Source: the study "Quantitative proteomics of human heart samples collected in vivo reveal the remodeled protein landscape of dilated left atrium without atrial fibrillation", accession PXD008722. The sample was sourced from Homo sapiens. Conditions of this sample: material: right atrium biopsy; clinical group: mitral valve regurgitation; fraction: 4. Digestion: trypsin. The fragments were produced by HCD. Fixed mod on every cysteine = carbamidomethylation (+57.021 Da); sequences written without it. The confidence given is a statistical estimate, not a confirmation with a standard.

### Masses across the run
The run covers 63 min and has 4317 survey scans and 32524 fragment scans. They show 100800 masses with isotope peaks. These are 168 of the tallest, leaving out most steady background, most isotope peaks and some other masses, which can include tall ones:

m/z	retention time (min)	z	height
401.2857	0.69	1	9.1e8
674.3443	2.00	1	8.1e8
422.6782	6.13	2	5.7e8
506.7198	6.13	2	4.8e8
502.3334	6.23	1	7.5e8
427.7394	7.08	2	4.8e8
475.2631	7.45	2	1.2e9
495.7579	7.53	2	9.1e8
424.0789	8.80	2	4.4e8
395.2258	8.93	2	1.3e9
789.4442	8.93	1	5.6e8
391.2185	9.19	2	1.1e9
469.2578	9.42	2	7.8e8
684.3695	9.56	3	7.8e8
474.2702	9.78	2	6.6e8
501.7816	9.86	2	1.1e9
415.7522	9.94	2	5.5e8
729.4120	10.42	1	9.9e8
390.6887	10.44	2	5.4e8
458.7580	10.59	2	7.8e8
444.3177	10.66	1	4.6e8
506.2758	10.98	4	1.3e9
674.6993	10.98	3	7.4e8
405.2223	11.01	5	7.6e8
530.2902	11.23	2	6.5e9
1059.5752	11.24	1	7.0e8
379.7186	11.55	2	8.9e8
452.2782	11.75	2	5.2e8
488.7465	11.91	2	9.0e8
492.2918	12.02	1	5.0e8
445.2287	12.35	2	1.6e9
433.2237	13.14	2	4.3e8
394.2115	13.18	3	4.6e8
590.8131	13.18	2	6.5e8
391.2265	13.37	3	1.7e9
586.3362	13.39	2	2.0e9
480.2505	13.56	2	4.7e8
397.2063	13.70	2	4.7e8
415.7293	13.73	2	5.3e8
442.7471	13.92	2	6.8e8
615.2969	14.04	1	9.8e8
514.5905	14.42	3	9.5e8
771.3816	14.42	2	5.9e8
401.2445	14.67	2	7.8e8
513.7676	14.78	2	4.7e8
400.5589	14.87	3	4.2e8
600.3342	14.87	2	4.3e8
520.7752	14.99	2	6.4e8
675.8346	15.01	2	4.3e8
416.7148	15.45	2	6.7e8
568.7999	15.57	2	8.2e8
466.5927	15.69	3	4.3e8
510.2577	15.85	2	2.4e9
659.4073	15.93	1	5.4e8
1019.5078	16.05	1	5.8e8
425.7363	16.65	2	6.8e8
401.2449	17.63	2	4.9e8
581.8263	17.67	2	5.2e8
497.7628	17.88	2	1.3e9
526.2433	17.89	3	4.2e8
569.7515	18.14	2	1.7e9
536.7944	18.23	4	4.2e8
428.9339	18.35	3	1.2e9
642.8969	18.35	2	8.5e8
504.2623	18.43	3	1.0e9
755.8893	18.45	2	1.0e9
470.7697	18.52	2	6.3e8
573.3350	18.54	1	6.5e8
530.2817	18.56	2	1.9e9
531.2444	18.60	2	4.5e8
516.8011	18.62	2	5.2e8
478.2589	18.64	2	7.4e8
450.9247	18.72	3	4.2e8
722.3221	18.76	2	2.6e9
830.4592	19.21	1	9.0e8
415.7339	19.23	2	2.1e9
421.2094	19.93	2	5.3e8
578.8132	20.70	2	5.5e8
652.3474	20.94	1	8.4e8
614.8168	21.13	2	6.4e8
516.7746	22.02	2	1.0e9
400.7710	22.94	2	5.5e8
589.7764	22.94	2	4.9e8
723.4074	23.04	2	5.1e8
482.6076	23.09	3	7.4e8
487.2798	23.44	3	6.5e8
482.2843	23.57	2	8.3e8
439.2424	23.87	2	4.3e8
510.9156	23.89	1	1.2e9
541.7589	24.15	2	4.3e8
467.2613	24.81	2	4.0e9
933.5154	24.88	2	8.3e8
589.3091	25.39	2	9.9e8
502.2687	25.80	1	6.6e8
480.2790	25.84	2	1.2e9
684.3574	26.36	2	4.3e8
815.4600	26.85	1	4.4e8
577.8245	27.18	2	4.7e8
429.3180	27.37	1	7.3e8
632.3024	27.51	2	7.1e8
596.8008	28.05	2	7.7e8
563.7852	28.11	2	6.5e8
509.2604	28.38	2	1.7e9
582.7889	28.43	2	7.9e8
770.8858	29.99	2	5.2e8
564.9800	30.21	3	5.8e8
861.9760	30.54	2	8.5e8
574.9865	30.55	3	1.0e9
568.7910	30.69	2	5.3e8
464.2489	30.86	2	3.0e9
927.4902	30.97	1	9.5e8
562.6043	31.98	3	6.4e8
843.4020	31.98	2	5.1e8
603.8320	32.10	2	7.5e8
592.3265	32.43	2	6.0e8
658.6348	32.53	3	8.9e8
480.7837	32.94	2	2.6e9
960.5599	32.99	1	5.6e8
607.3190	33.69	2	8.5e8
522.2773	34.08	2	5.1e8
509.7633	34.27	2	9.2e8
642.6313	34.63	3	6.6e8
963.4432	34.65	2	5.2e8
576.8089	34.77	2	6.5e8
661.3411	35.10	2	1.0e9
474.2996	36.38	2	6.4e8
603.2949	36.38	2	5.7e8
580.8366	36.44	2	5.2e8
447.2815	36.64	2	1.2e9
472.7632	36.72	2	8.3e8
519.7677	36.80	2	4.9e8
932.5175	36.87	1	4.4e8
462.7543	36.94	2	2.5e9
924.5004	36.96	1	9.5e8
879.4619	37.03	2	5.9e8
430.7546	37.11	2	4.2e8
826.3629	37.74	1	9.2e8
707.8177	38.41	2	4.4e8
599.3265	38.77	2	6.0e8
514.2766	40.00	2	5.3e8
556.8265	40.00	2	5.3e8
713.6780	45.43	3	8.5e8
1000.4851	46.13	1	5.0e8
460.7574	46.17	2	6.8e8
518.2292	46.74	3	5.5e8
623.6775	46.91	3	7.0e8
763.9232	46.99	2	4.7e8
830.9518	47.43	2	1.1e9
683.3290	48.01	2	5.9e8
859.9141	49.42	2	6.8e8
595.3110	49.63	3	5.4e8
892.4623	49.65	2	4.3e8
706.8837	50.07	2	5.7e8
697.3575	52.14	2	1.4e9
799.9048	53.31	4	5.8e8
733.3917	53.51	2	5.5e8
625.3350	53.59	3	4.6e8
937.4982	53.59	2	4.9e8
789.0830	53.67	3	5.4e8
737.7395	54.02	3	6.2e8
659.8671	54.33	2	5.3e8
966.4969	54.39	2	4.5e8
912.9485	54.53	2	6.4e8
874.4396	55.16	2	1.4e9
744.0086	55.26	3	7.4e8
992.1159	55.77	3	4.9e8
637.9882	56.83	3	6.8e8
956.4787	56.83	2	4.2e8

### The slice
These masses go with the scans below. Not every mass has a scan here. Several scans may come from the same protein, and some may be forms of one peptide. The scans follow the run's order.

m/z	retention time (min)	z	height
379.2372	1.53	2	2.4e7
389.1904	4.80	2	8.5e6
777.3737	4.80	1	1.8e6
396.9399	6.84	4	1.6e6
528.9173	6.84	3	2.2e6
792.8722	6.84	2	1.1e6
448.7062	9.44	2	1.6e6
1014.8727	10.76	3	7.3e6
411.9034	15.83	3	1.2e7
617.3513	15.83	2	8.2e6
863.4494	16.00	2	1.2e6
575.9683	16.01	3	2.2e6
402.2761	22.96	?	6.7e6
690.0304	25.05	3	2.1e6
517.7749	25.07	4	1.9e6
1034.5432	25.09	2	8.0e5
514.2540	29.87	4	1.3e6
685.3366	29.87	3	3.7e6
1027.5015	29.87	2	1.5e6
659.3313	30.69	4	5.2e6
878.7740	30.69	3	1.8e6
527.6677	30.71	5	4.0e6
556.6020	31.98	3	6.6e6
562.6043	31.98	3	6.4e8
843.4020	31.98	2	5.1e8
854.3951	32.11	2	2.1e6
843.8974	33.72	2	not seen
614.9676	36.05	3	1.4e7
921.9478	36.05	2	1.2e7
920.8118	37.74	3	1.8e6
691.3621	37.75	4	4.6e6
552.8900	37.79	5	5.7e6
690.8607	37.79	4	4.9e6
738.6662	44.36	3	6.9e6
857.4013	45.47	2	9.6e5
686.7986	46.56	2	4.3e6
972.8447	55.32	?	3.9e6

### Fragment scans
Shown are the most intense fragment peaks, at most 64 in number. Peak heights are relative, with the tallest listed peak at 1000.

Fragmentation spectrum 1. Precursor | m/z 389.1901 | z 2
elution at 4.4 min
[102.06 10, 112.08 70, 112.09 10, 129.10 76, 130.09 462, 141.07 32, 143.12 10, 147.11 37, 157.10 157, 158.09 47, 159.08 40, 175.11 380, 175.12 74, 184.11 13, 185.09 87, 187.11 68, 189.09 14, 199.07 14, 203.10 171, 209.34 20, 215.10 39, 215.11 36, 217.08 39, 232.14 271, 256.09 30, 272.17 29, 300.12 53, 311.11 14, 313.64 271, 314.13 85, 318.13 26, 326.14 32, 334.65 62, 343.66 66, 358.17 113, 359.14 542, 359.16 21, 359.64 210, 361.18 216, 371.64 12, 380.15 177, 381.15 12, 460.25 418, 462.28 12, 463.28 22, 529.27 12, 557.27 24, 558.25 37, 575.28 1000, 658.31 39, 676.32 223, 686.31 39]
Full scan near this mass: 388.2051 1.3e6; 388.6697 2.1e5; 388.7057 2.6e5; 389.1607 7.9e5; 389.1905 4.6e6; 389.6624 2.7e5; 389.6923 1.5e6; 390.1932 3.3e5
Annotation: 102.06 (E immonium), 112.09 (R-NH3 immonium), 158.09 (y1-NH3), 175.11 (a2), 175.12 (y1), 185.09 (b2-H2O), 187.11 (internal-DV-CO), 189.09 (internal-TD-CO), 199.07 (internal-TD-H2O), 203.10 (b2), 215.10 (internal-DV), 215.11 (y2-NH3), 217.08 (internal-TD), 232.14 (y2), 300.12 (b3-H2O), 318.13 (b3), 361.18 (y3), 460.25 (y4), 557.27 (y5-H2O), 558.25 (y5-NH3), 575.28 (y5), 658.31 (y6-H2O), 676.32 (y6)
Peptide matches:
  TTDVEGR [confident, 99%]

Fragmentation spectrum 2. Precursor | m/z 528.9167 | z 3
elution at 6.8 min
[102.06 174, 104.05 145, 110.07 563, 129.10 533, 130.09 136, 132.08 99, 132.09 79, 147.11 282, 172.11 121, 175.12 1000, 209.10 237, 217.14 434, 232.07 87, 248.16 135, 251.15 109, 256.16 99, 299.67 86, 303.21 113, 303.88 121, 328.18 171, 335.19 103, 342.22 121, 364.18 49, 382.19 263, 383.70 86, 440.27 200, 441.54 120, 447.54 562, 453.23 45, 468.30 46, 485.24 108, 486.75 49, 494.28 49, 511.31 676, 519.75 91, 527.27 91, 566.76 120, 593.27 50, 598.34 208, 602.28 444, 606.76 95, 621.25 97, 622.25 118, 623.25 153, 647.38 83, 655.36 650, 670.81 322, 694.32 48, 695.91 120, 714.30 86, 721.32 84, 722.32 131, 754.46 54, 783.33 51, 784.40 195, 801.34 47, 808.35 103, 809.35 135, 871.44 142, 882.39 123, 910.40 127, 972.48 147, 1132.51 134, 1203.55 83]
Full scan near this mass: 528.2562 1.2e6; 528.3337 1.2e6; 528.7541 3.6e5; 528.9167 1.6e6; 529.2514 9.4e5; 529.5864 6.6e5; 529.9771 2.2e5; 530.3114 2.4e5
Annotation: 102.06 (E immonium), 104.05 (M immonium), 110.07 (H immonium), 129.10 (y1-H2O), 130.09 (y1-NH3), 147.11 (y1), 209.10 (internal-HA), 217.14 (a2), 232.07 (internal-AC), 251.15 (internal-LH), 256.16 (y4²⁺), 299.67 (y5²⁺), 303.21 (y2), 328.18 (y6²⁺), 364.18 (b3-H2O), 382.19 (b3), 383.70 (y7-H2O²⁺), 440.27 (y3), 447.54 (y12³⁺), 453.23 (b4), 485.24 (y13³⁺), 486.75 (y9²⁺), 494.28 (y4-NH3), 511.31 (y4), 566.76 (y10²⁺), 593.27 (y11-H2O²⁺), 598.34 (y5), 602.28 (y11²⁺), 655.36 (y6), 670.81 (y12²⁺), 714.30 (b6), 783.33 (b7-H2O), 784.40 (y7), 801.34 (b7), 871.44 (y8), 972.48 (y9), 1132.51 (y10), 1203.55 (y11)
Peptide matches:
  MLHACTSEGSAHRK [confident, 99%]

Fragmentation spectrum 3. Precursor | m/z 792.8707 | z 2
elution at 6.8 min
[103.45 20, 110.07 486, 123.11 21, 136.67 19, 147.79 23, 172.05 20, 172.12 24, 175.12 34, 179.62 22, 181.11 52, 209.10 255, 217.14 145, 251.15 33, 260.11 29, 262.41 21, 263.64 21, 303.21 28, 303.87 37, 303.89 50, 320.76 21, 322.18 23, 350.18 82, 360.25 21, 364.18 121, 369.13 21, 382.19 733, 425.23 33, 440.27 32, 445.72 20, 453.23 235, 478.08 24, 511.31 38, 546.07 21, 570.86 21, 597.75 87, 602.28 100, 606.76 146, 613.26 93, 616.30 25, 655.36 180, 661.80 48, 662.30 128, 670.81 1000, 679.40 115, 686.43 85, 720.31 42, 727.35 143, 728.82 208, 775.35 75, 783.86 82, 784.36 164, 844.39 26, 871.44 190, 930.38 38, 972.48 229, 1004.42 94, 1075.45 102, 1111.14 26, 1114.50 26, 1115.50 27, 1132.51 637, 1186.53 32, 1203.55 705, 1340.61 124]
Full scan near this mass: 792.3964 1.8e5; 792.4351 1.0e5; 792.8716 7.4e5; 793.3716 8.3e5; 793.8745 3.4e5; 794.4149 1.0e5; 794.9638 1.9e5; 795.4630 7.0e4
The same neutral mass as scan 2, at another charge and at about the same time. The peaks in common include that scan's y4, y6, y8, y9, y10, y11, y11²⁺ and y12²⁺.
Annotation: 110.07 (H immonium), 181.11 (internal-HA-CO), 209.10 (internal-HA), 217.14 (a2), 251.15 (internal-LH), 303.21 (y2), 322.18 (internal-LHA), 364.18 (b3-H2O), 369.13 (internal-HAC), 382.19 (b3), 425.23 (a4), 440.27 (y3), 453.23 (b4), 511.31 (y4), 602.28 (y11²⁺), 613.26 (b5), 655.36 (y6), 661.80 (y12-H2O²⁺), 662.30 (y12-NH3²⁺), 670.81 (y12²⁺), 727.35 (y13²⁺), 783.86 (parent-H2O²⁺), 784.36 (parent-NH3²⁺), 871.44 (y8), 930.38 (b8), 972.48 (y9), 1114.50 (y10-H2O), 1115.50 (y10-NH3), 1132.51 (y10), 1186.53 (y11-NH3), 1203.55 (y11), 1340.61 (y12)
Peptide matches:
  MLHACTSEGSAHRK [confident, 99%]

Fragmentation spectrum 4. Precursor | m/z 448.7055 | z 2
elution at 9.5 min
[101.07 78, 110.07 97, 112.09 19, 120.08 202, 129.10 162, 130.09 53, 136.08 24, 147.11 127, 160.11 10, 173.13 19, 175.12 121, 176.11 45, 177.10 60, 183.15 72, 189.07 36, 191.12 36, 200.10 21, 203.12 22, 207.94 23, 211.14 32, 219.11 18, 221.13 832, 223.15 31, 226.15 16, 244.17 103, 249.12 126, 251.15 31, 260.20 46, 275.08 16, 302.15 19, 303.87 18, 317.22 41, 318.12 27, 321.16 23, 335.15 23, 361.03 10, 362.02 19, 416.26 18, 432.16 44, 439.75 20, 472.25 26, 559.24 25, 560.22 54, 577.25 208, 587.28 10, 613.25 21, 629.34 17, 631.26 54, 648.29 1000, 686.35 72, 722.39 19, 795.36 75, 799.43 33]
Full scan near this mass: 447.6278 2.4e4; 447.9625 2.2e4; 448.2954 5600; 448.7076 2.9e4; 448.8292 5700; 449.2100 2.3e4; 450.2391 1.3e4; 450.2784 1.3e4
Annotation: 101.07 (Q immonium), 112.09 (R-NH3 immonium), 120.08 (F immonium), 175.12 (y1), 191.12 (internal-FA-CO), 200.10 (internal-AQ), 219.11 (internal-FA), 221.13 (a2), 249.12 (b2), 275.08 (internal-NC), 302.15 (b3-H2O), 318.12 (y2-NH3), 335.15 (y2), 432.16 (y3-NH3), 559.24 (y4-H2O), 560.22 (y4-NH3), 577.25 (y4), 631.26 (y5-NH3), 648.29 (y5), 795.36 (y6)
Peptide matches:
  TFAQNCR [confident, 99%]

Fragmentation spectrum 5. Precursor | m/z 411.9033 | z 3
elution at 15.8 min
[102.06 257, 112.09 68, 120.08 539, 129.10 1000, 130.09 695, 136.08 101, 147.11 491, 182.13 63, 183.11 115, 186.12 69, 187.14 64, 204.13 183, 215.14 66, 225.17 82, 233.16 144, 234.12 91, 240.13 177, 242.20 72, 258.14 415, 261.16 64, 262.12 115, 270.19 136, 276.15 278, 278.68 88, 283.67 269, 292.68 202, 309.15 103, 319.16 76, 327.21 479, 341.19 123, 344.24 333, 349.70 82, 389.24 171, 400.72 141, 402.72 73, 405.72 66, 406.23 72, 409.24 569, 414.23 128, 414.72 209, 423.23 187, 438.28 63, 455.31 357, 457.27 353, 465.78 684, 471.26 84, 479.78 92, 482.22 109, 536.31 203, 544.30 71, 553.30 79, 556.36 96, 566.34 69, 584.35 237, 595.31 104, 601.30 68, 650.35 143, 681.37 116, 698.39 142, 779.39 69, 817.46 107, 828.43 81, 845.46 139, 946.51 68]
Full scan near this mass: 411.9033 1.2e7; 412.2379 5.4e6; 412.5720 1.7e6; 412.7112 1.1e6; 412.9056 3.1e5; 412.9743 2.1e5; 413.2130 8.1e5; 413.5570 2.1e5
Annotation: 102.06 (E immonium), 112.09 (R-NH3 immonium), 120.08 (F immonium), 129.10 (y1-H2O), 130.09 (y1-NH3), 147.11 (y1), 186.12 (internal-GK), 233.16 (internal-FI-CO), 234.12 (internal-NF-CO), 242.20 (a2), 258.14 (y2-H2O), 261.16 (internal-FI), 262.12 (internal-NF), 270.19 (b2), 276.15 (y2), 283.67 (b5-H2O²⁺), 292.68 (b5²⁺), 327.21 (b3), 341.19 (b6-NH3²⁺), 349.70 (b6²⁺), 389.24 (y3), 406.23 (parent-NH3³⁺), 414.23 (b7-H2O²⁺), 414.72 (b7-NH3²⁺), 423.23 (b7²⁺), 438.28 (b4-NH3), 455.31 (b4), 471.26 (b8-NH3²⁺), 479.78 (b8²⁺), 536.31 (y4), 544.30 (b9²⁺), 556.36 (a5), 566.34 (b5-H2O), 584.35 (b5), 650.35 (y5), 681.37 (b6-NH3), 698.39 (b6), 779.39 (y6), 817.46 (a7), 828.43 (b7-NH3), 845.46 (b7)
Peptide matches:
  RIGKENFIEK [confident, 99%]

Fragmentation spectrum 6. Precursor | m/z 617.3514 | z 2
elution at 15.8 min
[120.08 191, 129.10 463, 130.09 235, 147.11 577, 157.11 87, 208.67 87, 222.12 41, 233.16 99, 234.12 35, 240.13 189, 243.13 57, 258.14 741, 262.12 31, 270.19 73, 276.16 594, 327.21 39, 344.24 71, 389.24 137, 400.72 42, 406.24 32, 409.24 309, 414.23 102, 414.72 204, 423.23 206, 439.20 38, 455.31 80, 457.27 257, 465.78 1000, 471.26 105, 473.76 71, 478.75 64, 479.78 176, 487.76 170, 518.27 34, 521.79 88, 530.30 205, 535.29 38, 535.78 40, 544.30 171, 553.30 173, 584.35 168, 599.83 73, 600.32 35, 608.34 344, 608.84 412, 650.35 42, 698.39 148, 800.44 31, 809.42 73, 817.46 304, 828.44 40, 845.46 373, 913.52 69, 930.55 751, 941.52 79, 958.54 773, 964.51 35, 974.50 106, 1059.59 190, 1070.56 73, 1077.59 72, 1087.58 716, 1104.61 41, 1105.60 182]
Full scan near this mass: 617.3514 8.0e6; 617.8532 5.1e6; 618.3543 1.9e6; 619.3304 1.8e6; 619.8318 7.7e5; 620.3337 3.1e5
The same neutral mass as scan 5, in a different charge state and at about the same time. Recurring here: scan 5's b7, b7²⁺, b8²⁺, b9²⁺, y1, y2, y3 and y5.
Annotation: 120.08 (F immonium), 129.10 (y1-H2O), 130.09 (y1-NH3), 147.11 (y1), 234.12 (internal-NF-CO), 243.13 (internal-IE), 258.14 (y2-H2O), 262.12 (internal-NF), 270.19 (b2), 276.16 (y2), 327.21 (b3), 389.24 (y3), 414.23 (b7-H2O²⁺), 414.72 (b7-NH3²⁺), 423.23 (b7²⁺), 455.31 (b4), 471.26 (b8-NH3²⁺), 479.78 (b8²⁺), 535.29 (b9-H2O²⁺), 535.78 (b9-NH3²⁺), 544.30 (b9²⁺), 584.35 (b5), 608.34 (parent-H2O²⁺), 608.84 (parent-NH3²⁺), 650.35 (y5), 698.39 (b6), 817.46 (a7), 828.44 (b7-NH3), 845.46 (b7), 930.55 (a8), 941.52 (b8-NH3), 958.54 (b8), 964.51 (y8), 1059.59 (y9-H2O), 1070.56 (b9-NH3), 1077.59 (y9), 1087.58 (b9)
Peptide matches:
  RIGKENFIEK [confident, 99%]

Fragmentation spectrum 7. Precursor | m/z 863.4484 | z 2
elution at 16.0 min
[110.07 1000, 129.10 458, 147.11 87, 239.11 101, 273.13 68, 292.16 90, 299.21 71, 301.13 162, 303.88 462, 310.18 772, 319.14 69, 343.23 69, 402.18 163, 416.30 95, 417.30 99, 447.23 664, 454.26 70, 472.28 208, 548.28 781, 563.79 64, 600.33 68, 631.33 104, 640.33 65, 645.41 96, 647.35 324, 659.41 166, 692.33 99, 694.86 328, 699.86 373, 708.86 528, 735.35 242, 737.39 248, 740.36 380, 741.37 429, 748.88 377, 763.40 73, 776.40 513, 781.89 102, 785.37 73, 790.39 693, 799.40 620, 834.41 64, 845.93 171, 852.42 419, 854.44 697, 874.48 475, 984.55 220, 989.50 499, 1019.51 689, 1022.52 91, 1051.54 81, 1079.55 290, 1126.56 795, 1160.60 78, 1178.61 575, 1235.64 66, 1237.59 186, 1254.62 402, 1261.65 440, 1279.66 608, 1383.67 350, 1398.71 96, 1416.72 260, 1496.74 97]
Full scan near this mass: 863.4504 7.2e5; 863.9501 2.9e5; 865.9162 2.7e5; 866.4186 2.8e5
Annotation: 110.07 (H immonium), 129.10 (y1-H2O), 147.11 (y1), 239.11 (internal-TH), 273.13 (internal-HY-CO), 292.16 (y2-H2O), 301.13 (internal-HY), 310.18 (y2), 343.23 (b3), 402.18 (internal-THY), 447.23 (y3), 454.26 (b4-H2O), 472.28 (b4), 548.28 (y4), 563.79 (y9²⁺), 600.33 (b5), 631.33 (b11-H2O²⁺), 640.33 (b11²⁺), 647.35 (y5), 692.33 (y11²⁺), 699.86 (b12-H2O²⁺), 708.86 (b12²⁺), 737.39 (b6), 740.36 (y12-NH3²⁺), 748.88 (y12²⁺), 781.89 (b13-NH3²⁺), 790.39 (b13²⁺), 799.40 (y13²⁺), 834.41 (b7-H2O), 852.42 (b7), 854.44 (parent-H2O²⁺), 874.48 (y7), 989.50 (y8), 1079.55 (b9), 1126.56 (y9), 1160.60 (b10-H2O), 1178.61 (b10), 1237.59 (y10-NH3), 1254.62 (y10), 1261.65 (b11-H2O), 1279.66 (b11), 1383.67 (y11), 1398.71 (b12-H2O), 1416.72 (b12), 1496.74 (y12)
Peptide matches:
  KTLEQHDNIVTHYK [confident, 99%]

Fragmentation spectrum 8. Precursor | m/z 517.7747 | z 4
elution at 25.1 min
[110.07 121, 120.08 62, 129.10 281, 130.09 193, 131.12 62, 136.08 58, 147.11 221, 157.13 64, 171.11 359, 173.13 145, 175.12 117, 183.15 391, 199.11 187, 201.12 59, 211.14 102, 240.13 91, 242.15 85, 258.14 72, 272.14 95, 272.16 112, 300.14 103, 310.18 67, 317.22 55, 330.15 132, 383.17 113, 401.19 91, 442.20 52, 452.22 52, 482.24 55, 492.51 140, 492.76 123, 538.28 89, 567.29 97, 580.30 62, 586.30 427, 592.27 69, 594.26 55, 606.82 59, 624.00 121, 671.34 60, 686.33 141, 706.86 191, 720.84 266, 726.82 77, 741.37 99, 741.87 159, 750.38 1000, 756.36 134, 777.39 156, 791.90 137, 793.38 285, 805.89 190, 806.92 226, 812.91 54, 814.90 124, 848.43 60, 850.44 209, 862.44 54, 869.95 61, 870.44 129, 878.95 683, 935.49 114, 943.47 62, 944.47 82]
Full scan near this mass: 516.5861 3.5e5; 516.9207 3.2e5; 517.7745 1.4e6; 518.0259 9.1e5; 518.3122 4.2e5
Annotation: 129.10 (y1-H2O), 130.09 (y1-NH3), 147.11 (y1), 171.11 (a2), 173.13 (internal-SI-CO), 183.15 (internal-PL-CO), 199.11 (b2), 201.12 (internal-SI), 211.14 (internal-PL), 240.13 (internal-LGS-H2O), 258.14 (internal-LGS), 272.14 (y5-H2O²⁺), 272.16 (internal-ISA), 317.22 (y3), 492.51 (y18⁴⁺), 492.76 (y18⁴⁺ M+1), 538.28 (y14³⁺), 567.29 (y15³⁺), 586.30 (y16³⁺), 606.82 (y10²⁺), 624.00 (y17³⁺), 671.34 (y11²⁺), 706.86 (y12²⁺), 741.37 (y13-H2O²⁺), 741.87 (y13-NH3²⁺), 750.38 (y13²⁺), 806.92 (y14²⁺), 850.44 (y15²⁺), 869.95 (y16-H2O²⁺), 870.44 (y16-NH3²⁺), 878.95 (y16²⁺), 935.49 (y17²⁺)
Peptide matches:
  TPLGSISAENQRPREDAVK [confident, 99%]

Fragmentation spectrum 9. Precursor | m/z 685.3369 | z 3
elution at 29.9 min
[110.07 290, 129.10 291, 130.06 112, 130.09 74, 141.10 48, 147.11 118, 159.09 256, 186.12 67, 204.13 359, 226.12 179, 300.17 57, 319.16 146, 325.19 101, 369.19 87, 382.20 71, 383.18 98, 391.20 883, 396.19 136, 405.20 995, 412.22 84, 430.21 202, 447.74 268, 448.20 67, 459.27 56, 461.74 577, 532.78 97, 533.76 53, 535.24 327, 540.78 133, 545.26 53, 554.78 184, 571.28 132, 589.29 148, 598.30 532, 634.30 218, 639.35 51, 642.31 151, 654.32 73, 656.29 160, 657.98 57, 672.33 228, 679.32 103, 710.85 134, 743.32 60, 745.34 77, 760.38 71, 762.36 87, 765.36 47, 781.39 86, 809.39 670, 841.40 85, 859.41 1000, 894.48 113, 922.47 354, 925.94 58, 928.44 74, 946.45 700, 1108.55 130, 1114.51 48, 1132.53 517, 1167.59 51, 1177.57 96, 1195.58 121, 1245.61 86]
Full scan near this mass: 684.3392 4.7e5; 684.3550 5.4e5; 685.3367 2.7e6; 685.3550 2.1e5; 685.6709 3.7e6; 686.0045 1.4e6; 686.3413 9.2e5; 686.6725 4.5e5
Annotation: 110.07 (H immonium), 129.10 (y1-H2O), 130.09 (y1-NH3), 147.11 (y1), 159.09 (W immonium), 186.12 (y2-H2O), 204.13 (y2), 226.12 (internal-PQ), 300.17 (internal-LW), 319.16 (y3), 325.19 (internal-PQV), 396.19 (b7-H2O²⁺), 405.20 (b7²⁺), 412.22 (internal-SPQV), 430.21 (y8²⁺), 448.20 (y4), 461.74 (b8²⁺), 535.24 (y5), 554.78 (b9²⁺), 571.28 (b5), 589.29 (b10-H2O²⁺), 598.30 (b10²⁺), 634.30 (y6), 654.32 (b6-H2O), 656.29 (internal-PQVSED), 672.33 (b6), 710.85 (b12²⁺), 745.34 (y7-NH3), 760.38 (b13²⁺), 762.36 (y7), 781.39 (a7), 809.39 (b7), 841.40 (y8-H2O), 859.41 (y8), 894.48 (a8), 922.47 (b8), 925.94 (b16²⁺), 928.44 (y9-H2O), 946.45 (y9), 1108.55 (b9), 1114.51 (y10-H2O), 1132.53 (y10), 1167.59 (a10), 1177.57 (b10-H2O), 1195.58 (b10), 1245.61 (y11)
Peptide matches:
  IDRGETHLWSPQVSEDGK [confident, 99%]

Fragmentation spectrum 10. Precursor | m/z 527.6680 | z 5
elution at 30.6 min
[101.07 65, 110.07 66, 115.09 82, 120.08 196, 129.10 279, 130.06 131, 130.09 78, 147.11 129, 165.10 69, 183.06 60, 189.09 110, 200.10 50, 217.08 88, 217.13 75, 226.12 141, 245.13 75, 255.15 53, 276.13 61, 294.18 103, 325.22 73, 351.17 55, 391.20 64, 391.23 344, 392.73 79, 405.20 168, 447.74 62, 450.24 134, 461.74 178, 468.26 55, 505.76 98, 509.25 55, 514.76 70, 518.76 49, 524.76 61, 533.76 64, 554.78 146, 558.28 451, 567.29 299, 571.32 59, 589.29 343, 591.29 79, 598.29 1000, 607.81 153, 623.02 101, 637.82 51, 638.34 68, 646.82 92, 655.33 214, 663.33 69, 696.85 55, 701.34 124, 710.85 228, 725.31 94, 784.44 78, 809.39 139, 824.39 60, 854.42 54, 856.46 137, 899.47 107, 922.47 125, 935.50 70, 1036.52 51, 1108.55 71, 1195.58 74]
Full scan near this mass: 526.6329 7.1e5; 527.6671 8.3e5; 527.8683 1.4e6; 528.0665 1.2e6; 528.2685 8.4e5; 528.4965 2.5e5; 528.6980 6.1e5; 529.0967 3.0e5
Compared with scan 9, the neutral mass is about 580.31 Da heavier. The peaks in common include that scan's b8, b8²⁺, b9, b9²⁺, b10, b10²⁺, b12²⁺ and y1. Moved by the same mass: scan 9's y2 to 784.44 (y7 here), y3 to 899.47 (y8 here).
Annotation: 101.07 (Q immonium), 110.07 (H immonium), 120.08 (F immonium), 129.10 (y1-H2O), 130.09 (y1-NH3), 147.11 (y1), 189.09 (internal-SE-CO), 217.08 (internal-SE), 217.13 (internal-PF-CO), 226.12 (internal-PQ), 245.13 (internal-PF), 294.18 (y2), 391.23 (y3), 392.73 (y7²⁺), 405.20 (b7²⁺), 450.24 (y8²⁺), 461.74 (b8²⁺), 505.76 (y9-H2O²⁺), 514.76 (y9²⁺), 554.78 (b9²⁺), 558.28 (y10²⁺), 589.29 (b10-H2O²⁺), 598.29 (b10²⁺), 607.81 (y11²⁺), 637.82 (b11-H2O²⁺), 646.82 (b11²⁺), 663.33 (y12-NH3²⁺), 710.85 (b12²⁺), 784.44 (y7), 809.39 (b7), 899.47 (y8), 922.47 (b8), 1108.55 (b9), 1195.58 (b10)
Peptide matches:
  IDRGETHLWSPQVSEDGKAHPFK [confident, 99%]

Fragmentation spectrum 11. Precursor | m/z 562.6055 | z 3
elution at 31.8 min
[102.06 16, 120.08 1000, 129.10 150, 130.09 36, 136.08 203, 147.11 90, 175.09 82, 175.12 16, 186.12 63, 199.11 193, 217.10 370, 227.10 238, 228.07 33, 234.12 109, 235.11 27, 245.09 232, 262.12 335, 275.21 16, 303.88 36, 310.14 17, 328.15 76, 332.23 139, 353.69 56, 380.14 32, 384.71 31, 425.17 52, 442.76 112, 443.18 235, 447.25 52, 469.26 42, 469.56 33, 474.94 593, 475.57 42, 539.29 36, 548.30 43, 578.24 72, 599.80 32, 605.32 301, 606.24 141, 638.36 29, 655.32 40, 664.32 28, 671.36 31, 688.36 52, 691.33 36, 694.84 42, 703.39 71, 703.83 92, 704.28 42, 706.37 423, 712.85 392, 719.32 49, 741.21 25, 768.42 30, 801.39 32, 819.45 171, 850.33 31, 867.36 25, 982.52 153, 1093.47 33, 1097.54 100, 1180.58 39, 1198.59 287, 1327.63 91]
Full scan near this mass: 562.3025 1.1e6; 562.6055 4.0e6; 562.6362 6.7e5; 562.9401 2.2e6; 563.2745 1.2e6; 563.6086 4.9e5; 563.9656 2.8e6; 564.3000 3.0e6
Annotation: 102.06 (E immonium), 120.08 (F immonium), 129.10 (y1-H2O), 130.09 (y1-NH3), 136.08 (Y immonium), 147.11 (y1), 186.12 (internal-GK), 199.11 (internal-PE-CO), 227.10 (internal-PE), 234.12 (a2), 245.09 (b2-NH3), 262.12 (b2), 275.21 (y2), 310.14 (internal-PET-H2O), 328.15 (internal-PET), 332.23 (y3), 353.69 (y7²⁺), 380.14 (internal-TDY), 443.18 (internal-PETD), 447.25 (y4), 475.57 (y13³⁺), 548.30 (y5), 599.80 (y11²⁺), 605.32 (y6), 606.24 (internal-PETDY), 655.32 (y12-H2O²⁺), 664.32 (y12²⁺), 688.36 (y7-H2O), 704.28 (b6), 706.37 (y7), 712.85 (y13²⁺), 819.45 (y8), 850.33 (b7-NH3), 867.36 (b7), 982.52 (y9), 1097.54 (y10), 1180.58 (y11-H2O), 1198.59 (y11), 1327.63 (y12)
Peptide matches:
  FNPETDYLTGTDGKK [confident, 99%]

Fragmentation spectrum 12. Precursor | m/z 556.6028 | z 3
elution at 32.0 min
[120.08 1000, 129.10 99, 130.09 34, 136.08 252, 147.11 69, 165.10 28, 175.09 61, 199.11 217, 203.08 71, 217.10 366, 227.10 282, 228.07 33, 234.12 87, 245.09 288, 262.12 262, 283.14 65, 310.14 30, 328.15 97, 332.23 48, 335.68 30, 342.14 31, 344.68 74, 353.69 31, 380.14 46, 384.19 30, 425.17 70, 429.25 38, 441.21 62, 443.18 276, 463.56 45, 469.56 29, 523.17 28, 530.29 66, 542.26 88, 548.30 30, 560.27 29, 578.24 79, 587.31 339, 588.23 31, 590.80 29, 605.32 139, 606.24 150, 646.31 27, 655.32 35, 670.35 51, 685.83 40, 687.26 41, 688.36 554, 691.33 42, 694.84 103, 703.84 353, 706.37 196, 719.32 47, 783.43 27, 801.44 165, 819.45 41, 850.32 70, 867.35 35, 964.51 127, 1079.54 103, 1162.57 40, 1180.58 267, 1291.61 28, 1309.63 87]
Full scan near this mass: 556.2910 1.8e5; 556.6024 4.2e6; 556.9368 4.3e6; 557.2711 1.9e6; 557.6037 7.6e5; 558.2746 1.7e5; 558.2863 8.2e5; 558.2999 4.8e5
Annotation: none
Peptide matches: not identified

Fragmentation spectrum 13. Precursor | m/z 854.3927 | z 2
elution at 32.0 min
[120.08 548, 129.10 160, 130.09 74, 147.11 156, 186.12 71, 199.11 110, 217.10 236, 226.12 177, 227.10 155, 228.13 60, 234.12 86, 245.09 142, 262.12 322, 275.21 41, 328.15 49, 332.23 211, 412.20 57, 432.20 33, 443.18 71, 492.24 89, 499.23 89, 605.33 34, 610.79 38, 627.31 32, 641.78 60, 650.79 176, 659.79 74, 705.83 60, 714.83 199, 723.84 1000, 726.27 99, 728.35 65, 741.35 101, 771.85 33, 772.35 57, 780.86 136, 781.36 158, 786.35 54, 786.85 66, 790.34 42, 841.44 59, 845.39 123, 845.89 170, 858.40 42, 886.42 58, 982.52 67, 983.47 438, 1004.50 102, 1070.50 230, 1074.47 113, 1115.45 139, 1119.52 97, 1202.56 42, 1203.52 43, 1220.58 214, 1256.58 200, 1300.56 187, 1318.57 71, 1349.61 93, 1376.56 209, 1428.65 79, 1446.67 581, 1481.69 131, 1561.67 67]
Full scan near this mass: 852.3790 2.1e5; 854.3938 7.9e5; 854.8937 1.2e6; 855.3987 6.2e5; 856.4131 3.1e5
Annotation: none
Peptide matches: no peptide assigned

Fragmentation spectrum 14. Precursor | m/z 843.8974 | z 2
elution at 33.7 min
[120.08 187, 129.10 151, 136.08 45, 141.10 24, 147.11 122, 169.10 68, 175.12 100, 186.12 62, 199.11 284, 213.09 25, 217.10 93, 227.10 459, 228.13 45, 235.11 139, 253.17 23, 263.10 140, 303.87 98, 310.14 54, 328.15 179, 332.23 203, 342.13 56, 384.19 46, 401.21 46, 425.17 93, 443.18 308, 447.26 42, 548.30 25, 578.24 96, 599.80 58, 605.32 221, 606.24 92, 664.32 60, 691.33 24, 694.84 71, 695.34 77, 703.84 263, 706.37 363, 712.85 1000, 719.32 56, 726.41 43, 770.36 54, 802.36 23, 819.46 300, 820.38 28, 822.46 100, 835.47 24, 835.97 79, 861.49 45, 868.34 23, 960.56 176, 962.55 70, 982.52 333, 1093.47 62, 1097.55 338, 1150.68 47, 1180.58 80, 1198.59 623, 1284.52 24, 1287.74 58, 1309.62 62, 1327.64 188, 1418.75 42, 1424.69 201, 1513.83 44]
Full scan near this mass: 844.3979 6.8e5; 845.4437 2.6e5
Relative to scan 11, the neutral mass is about 0.99 Da heavier. The peaks in common include that scan's y8, y9, y10, y11, y11²⁺, y12, y12²⁺ and y13²⁺. Shifted by that mass: that scan's b2 to 263.10, b7 to 868.34.
Annotation: 120.08 (F immonium), 129.10 (y1-H2O), 136.08 (Y immonium), 147.11 (y1), 186.12 (internal-GK), 199.11 (internal-PE-CO), 213.09 (internal-N[Deamidated]P), 227.10 (internal-PE), 235.11 (a2), 263.10 (b2), 310.14 (internal-PET-H2O), 328.15 (internal-PET), 332.23 (y3), 342.13 (internal-N[Deamidated]PE), 443.18 (internal-N[Deamidated]PET), 447.26 (y4), 548.30 (y5), 599.80 (y11²⁺), 605.32 (y6), 606.24 (internal-PETDY), 664.32 (y12²⁺), 703.84 (y13-H2O²⁺), 706.37 (y7), 712.85 (y13²⁺), 719.32 (internal-PETDYL), 770.36 (y14²⁺), 819.46 (y8), 868.34 (b7), 982.52 (y9), 1097.55 (y10), 1180.58 (y11-H2O), 1198.59 (y11), 1309.62 (y12-H2O), 1327.64 (y12), 1424.69 (y13)
Peptide matches:
  FN[Deamidated]PETDYLTGTDGKK [confident, 99%]

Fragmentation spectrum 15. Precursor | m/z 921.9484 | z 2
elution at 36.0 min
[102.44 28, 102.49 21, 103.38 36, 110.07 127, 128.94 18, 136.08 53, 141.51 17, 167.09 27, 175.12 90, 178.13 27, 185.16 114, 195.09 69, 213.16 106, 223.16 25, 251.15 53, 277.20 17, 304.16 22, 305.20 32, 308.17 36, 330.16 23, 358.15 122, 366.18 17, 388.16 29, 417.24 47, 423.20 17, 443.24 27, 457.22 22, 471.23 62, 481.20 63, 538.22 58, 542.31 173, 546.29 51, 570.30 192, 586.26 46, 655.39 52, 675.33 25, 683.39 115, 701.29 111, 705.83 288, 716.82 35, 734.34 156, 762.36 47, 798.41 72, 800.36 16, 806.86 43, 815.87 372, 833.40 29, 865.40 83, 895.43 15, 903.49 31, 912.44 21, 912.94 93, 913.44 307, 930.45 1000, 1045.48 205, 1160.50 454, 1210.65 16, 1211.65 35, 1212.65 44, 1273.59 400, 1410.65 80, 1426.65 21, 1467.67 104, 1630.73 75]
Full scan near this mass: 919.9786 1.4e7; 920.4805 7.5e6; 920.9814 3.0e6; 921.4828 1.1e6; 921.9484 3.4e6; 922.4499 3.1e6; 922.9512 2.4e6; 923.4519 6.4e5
Annotation: 110.07 (H immonium), 136.08 (Y immonium), 167.09 (internal-GH-CO), 175.12 (y1), 185.16 (a2), 195.09 (internal-GH), 213.16 (b2), 223.16 (internal-HL-CO), 251.15 (internal-HL), 304.16 (y2), 308.17 (internal-GHL), 358.15 (internal-YGH), 366.18 (internal-HLD), 417.24 (y3), 423.20 (internal-GHLD), 457.22 (b8²⁺), 471.23 (internal-YGHL), 481.20 (internal-HLDD), 542.31 (a5), 546.29 (y4), 570.30 (b5), 655.39 (a6), 675.33 (y5), 683.39 (b6), 705.83 (y12²⁺), 734.34 (y13²⁺), 762.36 (y6), 798.41 (b7), 806.86 (y14-H2O²⁺), 815.87 (y14²⁺), 833.40 (y7), 865.40 (y15²⁺), 895.43 (b8-H2O), 912.44 (y8-H2O), 912.94 (parent-H2O²⁺), 913.44 (b8), 930.45 (y8), 1045.48 (y9), 1160.50 (y10), 1273.59 (y11), 1410.65 (y12), 1426.65 (b13), 1467.67 (y13), 1630.73 (y14)
Peptide matches:
  IVYGHLDDPASQ[Deamidated]EIER [confident, 99%]

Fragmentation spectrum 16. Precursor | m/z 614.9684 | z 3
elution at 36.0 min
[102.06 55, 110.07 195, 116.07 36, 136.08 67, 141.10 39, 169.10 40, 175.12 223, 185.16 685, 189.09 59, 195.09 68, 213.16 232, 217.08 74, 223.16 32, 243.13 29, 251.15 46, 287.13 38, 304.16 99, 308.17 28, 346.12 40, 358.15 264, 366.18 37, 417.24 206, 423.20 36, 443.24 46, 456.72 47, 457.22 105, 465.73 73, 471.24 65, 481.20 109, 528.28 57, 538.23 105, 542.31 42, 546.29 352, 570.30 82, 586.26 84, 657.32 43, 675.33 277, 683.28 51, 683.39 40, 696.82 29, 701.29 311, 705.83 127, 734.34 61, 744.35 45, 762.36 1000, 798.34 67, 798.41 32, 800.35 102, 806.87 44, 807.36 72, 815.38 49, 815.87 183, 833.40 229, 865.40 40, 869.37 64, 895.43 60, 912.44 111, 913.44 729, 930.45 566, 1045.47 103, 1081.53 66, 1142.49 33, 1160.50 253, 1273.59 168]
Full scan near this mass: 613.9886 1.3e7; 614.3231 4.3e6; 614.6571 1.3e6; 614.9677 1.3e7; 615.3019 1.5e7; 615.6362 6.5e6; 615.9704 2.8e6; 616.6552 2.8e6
Same neutral mass as scan 15, at another charge and at about the same time. The peaks in common include that scan's y8, y9, y10, y11, y12²⁺, y13²⁺, y14²⁺ and y15²⁺.
Annotation: 102.06 (E immonium), 110.07 (H immonium), 136.08 (Y immonium), 141.10 (internal-PA-CO), 169.10 (internal-PA), 175.12 (y1), 185.16 (a2), 189.09 (internal-SQ[Deamidated]-CO), 195.09 (internal-GH), 213.16 (b2), 217.08 (internal-SQ[Deamidated]), 223.16 (internal-HL-CO), 243.13 (internal-EI), 251.15 (internal-HL), 287.13 (y2-NH3), 304.16 (y2), 308.17 (internal-GHL), 346.12 (internal-SQ[Deamidated]E), 358.15 (internal-YGH), 366.18 (internal-HLD), 417.24 (y3), 423.20 (internal-GHLD), 456.72 (y8-H2O²⁺), 457.22 (b8²⁺), 465.73 (y8²⁺), 471.24 (internal-YGHL), 481.20 (internal-HLDD), 528.28 (y4-H2O), 542.31 (a5), 546.29 (y4), 570.30 (b5), 657.32 (y5-H2O), 675.33 (y5), 683.39 (b6), 696.82 (y12-H2O²⁺), 705.83 (y12²⁺), 734.34 (y13²⁺), 744.35 (y6-H2O), 762.36 (y6), 798.41 (b7), 806.87 (y14-H2O²⁺), 807.36 (y14-NH3²⁺), 815.87 (y14²⁺), 833.40 (y7), 865.40 (y15²⁺), 895.43 (b8-H2O), 912.44 (y8-H2O), 913.44 (b8), 930.45 (y8), 1045.47 (y9), 1081.53 (b10), 1142.49 (y10-H2O), 1160.50 (y10), 1273.59 (y11)
Peptide matches:
  IVYGHLDDPASQ[Deamidated]EIER [confident, 99%]

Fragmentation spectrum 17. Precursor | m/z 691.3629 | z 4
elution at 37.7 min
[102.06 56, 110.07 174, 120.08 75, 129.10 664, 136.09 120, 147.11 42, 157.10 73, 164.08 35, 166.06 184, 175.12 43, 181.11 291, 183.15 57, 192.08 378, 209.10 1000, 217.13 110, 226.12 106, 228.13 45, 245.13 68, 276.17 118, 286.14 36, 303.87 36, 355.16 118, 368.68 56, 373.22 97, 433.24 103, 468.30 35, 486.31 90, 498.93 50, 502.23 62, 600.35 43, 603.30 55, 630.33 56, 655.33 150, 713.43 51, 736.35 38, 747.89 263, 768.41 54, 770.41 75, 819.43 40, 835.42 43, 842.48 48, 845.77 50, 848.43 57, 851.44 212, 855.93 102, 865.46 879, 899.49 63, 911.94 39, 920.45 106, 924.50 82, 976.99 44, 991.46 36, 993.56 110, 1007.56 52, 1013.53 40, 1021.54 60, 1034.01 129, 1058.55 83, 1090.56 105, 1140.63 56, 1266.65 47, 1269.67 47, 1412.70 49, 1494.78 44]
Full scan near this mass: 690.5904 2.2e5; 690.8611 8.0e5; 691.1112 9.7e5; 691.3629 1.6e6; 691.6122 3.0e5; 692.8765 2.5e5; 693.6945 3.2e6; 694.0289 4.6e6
Annotation: 102.06 (E immonium), 110.07 (H immonium), 120.08 (F immonium), 175.12 (y1), 181.11 (a2), 209.10 (b2), 217.13 (internal-PF-CO), 226.12 (internal-PQ), 228.13 (internal-IN), 245.13 (internal-PF), 276.17 (internal-FK), 355.16 (internal-EPQ), 373.22 (internal-PFK), 433.24 (y8²⁺), 486.31 (internal-PFKI), 498.93 (y13³⁺), 502.23 (internal-PQEF), 600.35 (internal-PFKIN), 630.33 (internal-PQEFK), 655.33 (y6), 713.43 (internal-PFKINL), 747.89 (y13²⁺), 768.41 (y7), 848.43 (y8-NH3), 851.44 (y22³⁺), 855.93 (y15²⁺), 865.46 (y8), 911.94 (y16-NH3²⁺), 920.45 (y16²⁺), 976.99 (y17²⁺), 993.56 (y9), 1034.01 (y18²⁺), 1090.56 (y19²⁺), 1140.63 (y10), 1266.65 (b11), 1269.67 (y11), 1494.78 (y13)
Peptide matches:
  AHPFKINLESEPQEFKPIGTAHNR picked at isotope +2 [confident, 99%]

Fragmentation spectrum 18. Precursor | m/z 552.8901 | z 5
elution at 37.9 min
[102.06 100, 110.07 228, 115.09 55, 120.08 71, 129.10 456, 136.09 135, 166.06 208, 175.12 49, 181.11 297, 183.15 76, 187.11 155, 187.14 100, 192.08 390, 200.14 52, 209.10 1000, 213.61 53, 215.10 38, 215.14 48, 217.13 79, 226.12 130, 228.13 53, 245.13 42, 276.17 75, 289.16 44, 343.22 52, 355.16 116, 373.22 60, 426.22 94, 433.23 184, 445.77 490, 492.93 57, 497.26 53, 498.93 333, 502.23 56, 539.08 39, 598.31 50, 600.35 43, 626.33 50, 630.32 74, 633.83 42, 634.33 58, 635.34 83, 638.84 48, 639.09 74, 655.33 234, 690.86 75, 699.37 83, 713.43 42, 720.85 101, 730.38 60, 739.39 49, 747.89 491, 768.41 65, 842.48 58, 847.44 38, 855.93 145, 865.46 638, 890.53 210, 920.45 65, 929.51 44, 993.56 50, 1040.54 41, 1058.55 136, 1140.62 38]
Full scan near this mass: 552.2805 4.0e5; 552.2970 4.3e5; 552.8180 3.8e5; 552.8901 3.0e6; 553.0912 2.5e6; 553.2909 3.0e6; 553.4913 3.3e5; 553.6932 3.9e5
Annotation: 102.06 (E immonium), 110.07 (H immonium), 120.08 (F immonium), 175.12 (y1), 181.11 (a2), 200.14 (internal-IN-CO), 209.10 (b2), 213.61 (y3²⁺), 217.13 (internal-PF-CO), 226.12 (internal-PQ), 228.13 (internal-IN), 245.13 (internal-PF), 276.17 (internal-FK), 289.16 (y2), 355.16 (internal-EPQ), 373.22 (internal-PFK), 426.22 (y3), 433.23 (y8²⁺), 497.26 (y4), 498.93 (y13³⁺), 502.23 (internal-PQEF), 598.31 (y5), 600.35 (internal-PFKIN), 626.33 (y11-H2O²⁺), 630.32 (internal-PQEFK), 633.83 (b11²⁺), 634.33 (b11²⁺ M+1), 635.34 (y11²⁺), 655.33 (y6), 690.86 (y12-NH3²⁺), 699.37 (y12²⁺), 713.43 (internal-PFKINL), 739.39 (y13-NH3²⁺), 747.89 (y13²⁺), 768.41 (y7), 855.93 (y15²⁺), 865.46 (y8), 920.45 (y16²⁺), 993.56 (y9), 1140.62 (y10)
Peptide matches:
  AHPFKINLESEPQEFKPIGTAHNR [confident, 99%]

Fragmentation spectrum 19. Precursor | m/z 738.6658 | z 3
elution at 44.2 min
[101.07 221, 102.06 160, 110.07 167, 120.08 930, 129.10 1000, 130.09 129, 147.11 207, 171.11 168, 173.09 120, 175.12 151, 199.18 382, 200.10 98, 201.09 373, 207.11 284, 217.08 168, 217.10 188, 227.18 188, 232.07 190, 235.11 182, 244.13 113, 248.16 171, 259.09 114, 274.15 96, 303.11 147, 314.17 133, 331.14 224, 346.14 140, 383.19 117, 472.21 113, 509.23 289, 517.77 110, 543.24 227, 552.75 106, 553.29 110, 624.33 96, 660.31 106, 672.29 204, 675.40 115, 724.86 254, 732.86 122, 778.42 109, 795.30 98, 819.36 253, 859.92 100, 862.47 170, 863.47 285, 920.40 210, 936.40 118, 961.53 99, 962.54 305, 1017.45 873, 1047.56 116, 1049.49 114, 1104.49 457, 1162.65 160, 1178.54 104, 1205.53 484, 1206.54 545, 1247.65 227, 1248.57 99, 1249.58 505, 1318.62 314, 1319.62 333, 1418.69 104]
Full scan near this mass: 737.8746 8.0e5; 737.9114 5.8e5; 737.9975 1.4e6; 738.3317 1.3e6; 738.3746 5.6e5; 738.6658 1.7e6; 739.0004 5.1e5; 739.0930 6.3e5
Annotation: none
Peptide matches: not identified

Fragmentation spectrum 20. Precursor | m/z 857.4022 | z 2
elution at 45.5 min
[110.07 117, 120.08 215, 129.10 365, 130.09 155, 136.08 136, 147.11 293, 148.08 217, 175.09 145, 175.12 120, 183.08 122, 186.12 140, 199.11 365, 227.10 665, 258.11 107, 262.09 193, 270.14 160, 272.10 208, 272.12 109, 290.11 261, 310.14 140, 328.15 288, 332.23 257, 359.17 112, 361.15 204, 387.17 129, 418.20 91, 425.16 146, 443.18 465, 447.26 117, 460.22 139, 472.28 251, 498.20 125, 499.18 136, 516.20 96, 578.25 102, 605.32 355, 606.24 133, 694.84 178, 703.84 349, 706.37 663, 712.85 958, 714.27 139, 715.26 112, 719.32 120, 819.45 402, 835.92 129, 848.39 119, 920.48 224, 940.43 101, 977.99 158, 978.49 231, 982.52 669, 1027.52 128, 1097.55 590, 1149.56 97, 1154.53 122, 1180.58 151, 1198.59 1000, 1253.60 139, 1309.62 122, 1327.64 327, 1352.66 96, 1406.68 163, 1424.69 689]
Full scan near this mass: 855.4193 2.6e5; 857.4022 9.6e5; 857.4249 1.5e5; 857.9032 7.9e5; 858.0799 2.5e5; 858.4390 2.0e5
Against scan 11, the neutral mass is about 28.00 Da heavier. Recurring here: that scan's y6, y7, y8, y9, y10, y11, y12 and y13²⁺. Moved by the same mass: that scan's b2 to 290.11.
Annotation: 120.08 (F immonium), 129.10 (y1-H2O), 130.09 (y1-NH3), 136.08 (Y immonium), 147.11 (y1), 148.08 (a1), 186.12 (internal-GK), 199.11 (internal-PE-CO), 227.10 (internal-PE), 272.10 (b2-H2O), 290.11 (b2), 310.14 (internal-PET-H2O), 328.15 (internal-PET), 332.23 (y3), 359.17 (a3), 387.17 (b3), 443.18 (internal-PETD), 447.26 (y4), 498.20 (b4-H2O), 499.18 (b4-NH3), 516.20 (b4), 605.32 (y6), 606.24 (internal-PETDY), 703.84 (y13-H2O²⁺), 706.37 (y7), 712.85 (y13²⁺), 714.27 (b6-H2O), 715.26 (b6-NH3), 719.32 (internal-PETDYL), 819.45 (y8), 848.39 (parent-H2O²⁺), 982.52 (y9), 1097.55 (y10), 1180.58 (y11-H2O), 1198.59 (y11), 1309.62 (y12-H2O), 1327.64 (y12), 1406.68 (y13-H2O), 1424.69 (y13)
Peptide matches:
  [Formyl]-FNPETDYLTGTDGKK [leaning, 75%]

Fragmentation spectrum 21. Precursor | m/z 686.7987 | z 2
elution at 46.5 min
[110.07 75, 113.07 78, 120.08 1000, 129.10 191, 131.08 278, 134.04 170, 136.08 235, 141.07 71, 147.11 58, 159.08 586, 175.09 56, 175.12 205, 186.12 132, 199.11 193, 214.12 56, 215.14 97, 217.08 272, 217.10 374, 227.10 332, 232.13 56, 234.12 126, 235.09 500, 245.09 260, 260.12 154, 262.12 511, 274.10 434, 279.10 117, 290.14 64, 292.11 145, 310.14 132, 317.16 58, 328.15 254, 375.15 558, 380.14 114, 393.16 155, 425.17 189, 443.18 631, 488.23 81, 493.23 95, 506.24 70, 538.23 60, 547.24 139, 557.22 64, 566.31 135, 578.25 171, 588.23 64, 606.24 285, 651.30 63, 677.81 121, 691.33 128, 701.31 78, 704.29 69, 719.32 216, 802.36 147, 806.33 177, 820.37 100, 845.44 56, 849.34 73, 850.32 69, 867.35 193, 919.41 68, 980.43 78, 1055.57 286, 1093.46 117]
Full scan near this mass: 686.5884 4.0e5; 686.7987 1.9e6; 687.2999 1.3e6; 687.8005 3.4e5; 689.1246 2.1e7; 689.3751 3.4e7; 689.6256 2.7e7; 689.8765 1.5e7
Relative to scan 11, the neutral mass is about 313.21 Da lighter. Recurring here: scan 11's b2, b6 and b7. Moved by the same mass: that scan's y4 to 134.04 (y1 here), y5 to 235.09 (y2 here), y6 to 292.11 (y3 here), y7 to 393.16 (y4 here), y8 to 506.24 (y5 here).
Annotation: 120.08 (F immonium), 131.08 (internal-TG-CO), 134.04 (y1), 136.08 (Y immonium), 141.07 (internal-TG-H2O), 159.08 (internal-TG), 199.11 (internal-PE-CO), 215.14 (internal-LT), 217.08 (y2-H2O), 227.10 (internal-PE), 234.12 (a2), 235.09 (y2), 245.09 (b2-NH3), 260.12 (internal-TGT), 262.12 (b2), 274.10 (y3-H2O), 279.10 (internal-DY), 292.11 (y3), 310.14 (internal-PET-H2O), 328.15 (internal-PET), 375.15 (y4-H2O), 380.14 (internal-TDY), 393.16 (y4), 443.18 (internal-PETD), 488.23 (y5-H2O), 493.23 (internal-TDYL), 506.24 (y5), 606.24 (internal-PETDY), 651.30 (y6-H2O), 704.29 (b6), 719.32 (internal-PETDYL), 849.34 (b7-H2O), 850.32 (b7-NH3), 867.35 (b7), 980.43 (b8), 1093.46 (y10-H2O)
Peptide matches:
  FNPETDYLTGTD [confident, 99%]

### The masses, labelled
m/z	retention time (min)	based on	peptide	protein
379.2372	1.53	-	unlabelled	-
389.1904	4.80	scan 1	TTDVEGR	USO1
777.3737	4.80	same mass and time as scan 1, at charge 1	TTDVEGR	USO1
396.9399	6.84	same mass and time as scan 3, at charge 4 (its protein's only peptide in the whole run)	MLHACTSEGSAHRK	HGFAC (rests on one peptide)
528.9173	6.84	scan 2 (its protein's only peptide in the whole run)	MLHACTSEGSAHRK	HGFAC (rests on one peptide)
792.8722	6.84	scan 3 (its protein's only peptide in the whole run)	MLHACTSEGSAHRK	HGFAC (rests on one peptide)
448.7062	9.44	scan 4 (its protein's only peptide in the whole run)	TFAQNCR	FBXL20 (or a close relative) (rests on one peptide)
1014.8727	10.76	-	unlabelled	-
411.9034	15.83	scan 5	RIGKENFIEK	USO1
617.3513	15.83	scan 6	RIGKENFIEK	USO1
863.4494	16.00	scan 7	KTLEQHDNIVTHYK	USO1
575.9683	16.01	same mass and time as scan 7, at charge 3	KTLEQHDNIVTHYK	USO1
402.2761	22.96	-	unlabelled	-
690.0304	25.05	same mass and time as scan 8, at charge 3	TPLGSISAENQRPREDAVK	TANC1
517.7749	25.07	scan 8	TPLGSISAENQRPREDAVK	TANC1
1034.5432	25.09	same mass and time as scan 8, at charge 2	TPLGSISAENQRPREDAVK	TANC1
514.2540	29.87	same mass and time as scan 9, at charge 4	IDRGETHLWSPQVSEDGK	PDLIM3 (or a close relative)
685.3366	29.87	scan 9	IDRGETHLWSPQVSEDGK	PDLIM3 (or a close relative)
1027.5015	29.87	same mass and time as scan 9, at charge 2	IDRGETHLWSPQVSEDGK	PDLIM3 (or a close relative)
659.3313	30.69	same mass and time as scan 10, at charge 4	IDRGETHLWSPQVSEDGKAHPFK	PDLIM3 (or a close relative)
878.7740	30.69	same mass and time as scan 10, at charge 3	IDRGETHLWSPQVSEDGKAHPFK	PDLIM3 (or a close relative)
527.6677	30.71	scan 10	IDRGETHLWSPQVSEDGKAHPFK	PDLIM3 (or a close relative)
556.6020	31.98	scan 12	unlabelled	-
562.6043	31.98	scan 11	FNPETDYLTGTDGKK	ACO2
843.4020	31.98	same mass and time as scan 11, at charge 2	FNPETDYLTGTDGKK	ACO2
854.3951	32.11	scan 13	unlabelled	-
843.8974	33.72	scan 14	FN[Deamidated]PETDYLTGTDGKK	ACO2
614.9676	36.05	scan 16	IVYGHLDDPASQ[Deamidated]EIER	ACO2
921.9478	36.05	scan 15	IVYGHLDDPASQ[Deamidated]EIER	ACO2
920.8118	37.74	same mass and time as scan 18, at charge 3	AHPFKINLESEPQEFKPIGTAHNR	PDLIM3 (or a close relative)
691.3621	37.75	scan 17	AHPFKINLESEPQEFKPIGTAHNR picked at isotope +2	PDLIM3 (or a close relative)
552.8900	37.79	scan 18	AHPFKINLESEPQEFKPIGTAHNR	PDLIM3 (or a close relative)
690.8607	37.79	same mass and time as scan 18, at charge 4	AHPFKINLESEPQEFKPIGTAHNR	PDLIM3 (or a close relative)
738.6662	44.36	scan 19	unlabelled	-
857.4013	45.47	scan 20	[Formyl]-FNPETDYLTGTDGKK (uncertain)	ACO2, if the peptide is right
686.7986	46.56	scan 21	FNPETDYLTGTD	ACO2
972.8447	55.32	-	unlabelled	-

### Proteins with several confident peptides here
- Scans 1, 5, 6 and 7: 3 peptides of General vesicular transport factor p115 (USO1, O60763). These scans cover residues 571-580, 643-656 and 843-849 of its 962 residues.
- Scans 9, 10, 17 and 18: 3 peptides of Isoform 2 of PDZ and LIM domain protein 3 (PDLIM3, Q53GG5-2). These scans cover residues 80-121 of its 316 residues. Each could also come from a close relative.
- Scans 11, 14, 15, 16 and 21: 3 peptides of Aconitate hydratase, mitochondrial (ACO2, Q99798). These scans cover residues 69-84 and 507-521 of its 780 residues. Scan 20 may belong here too.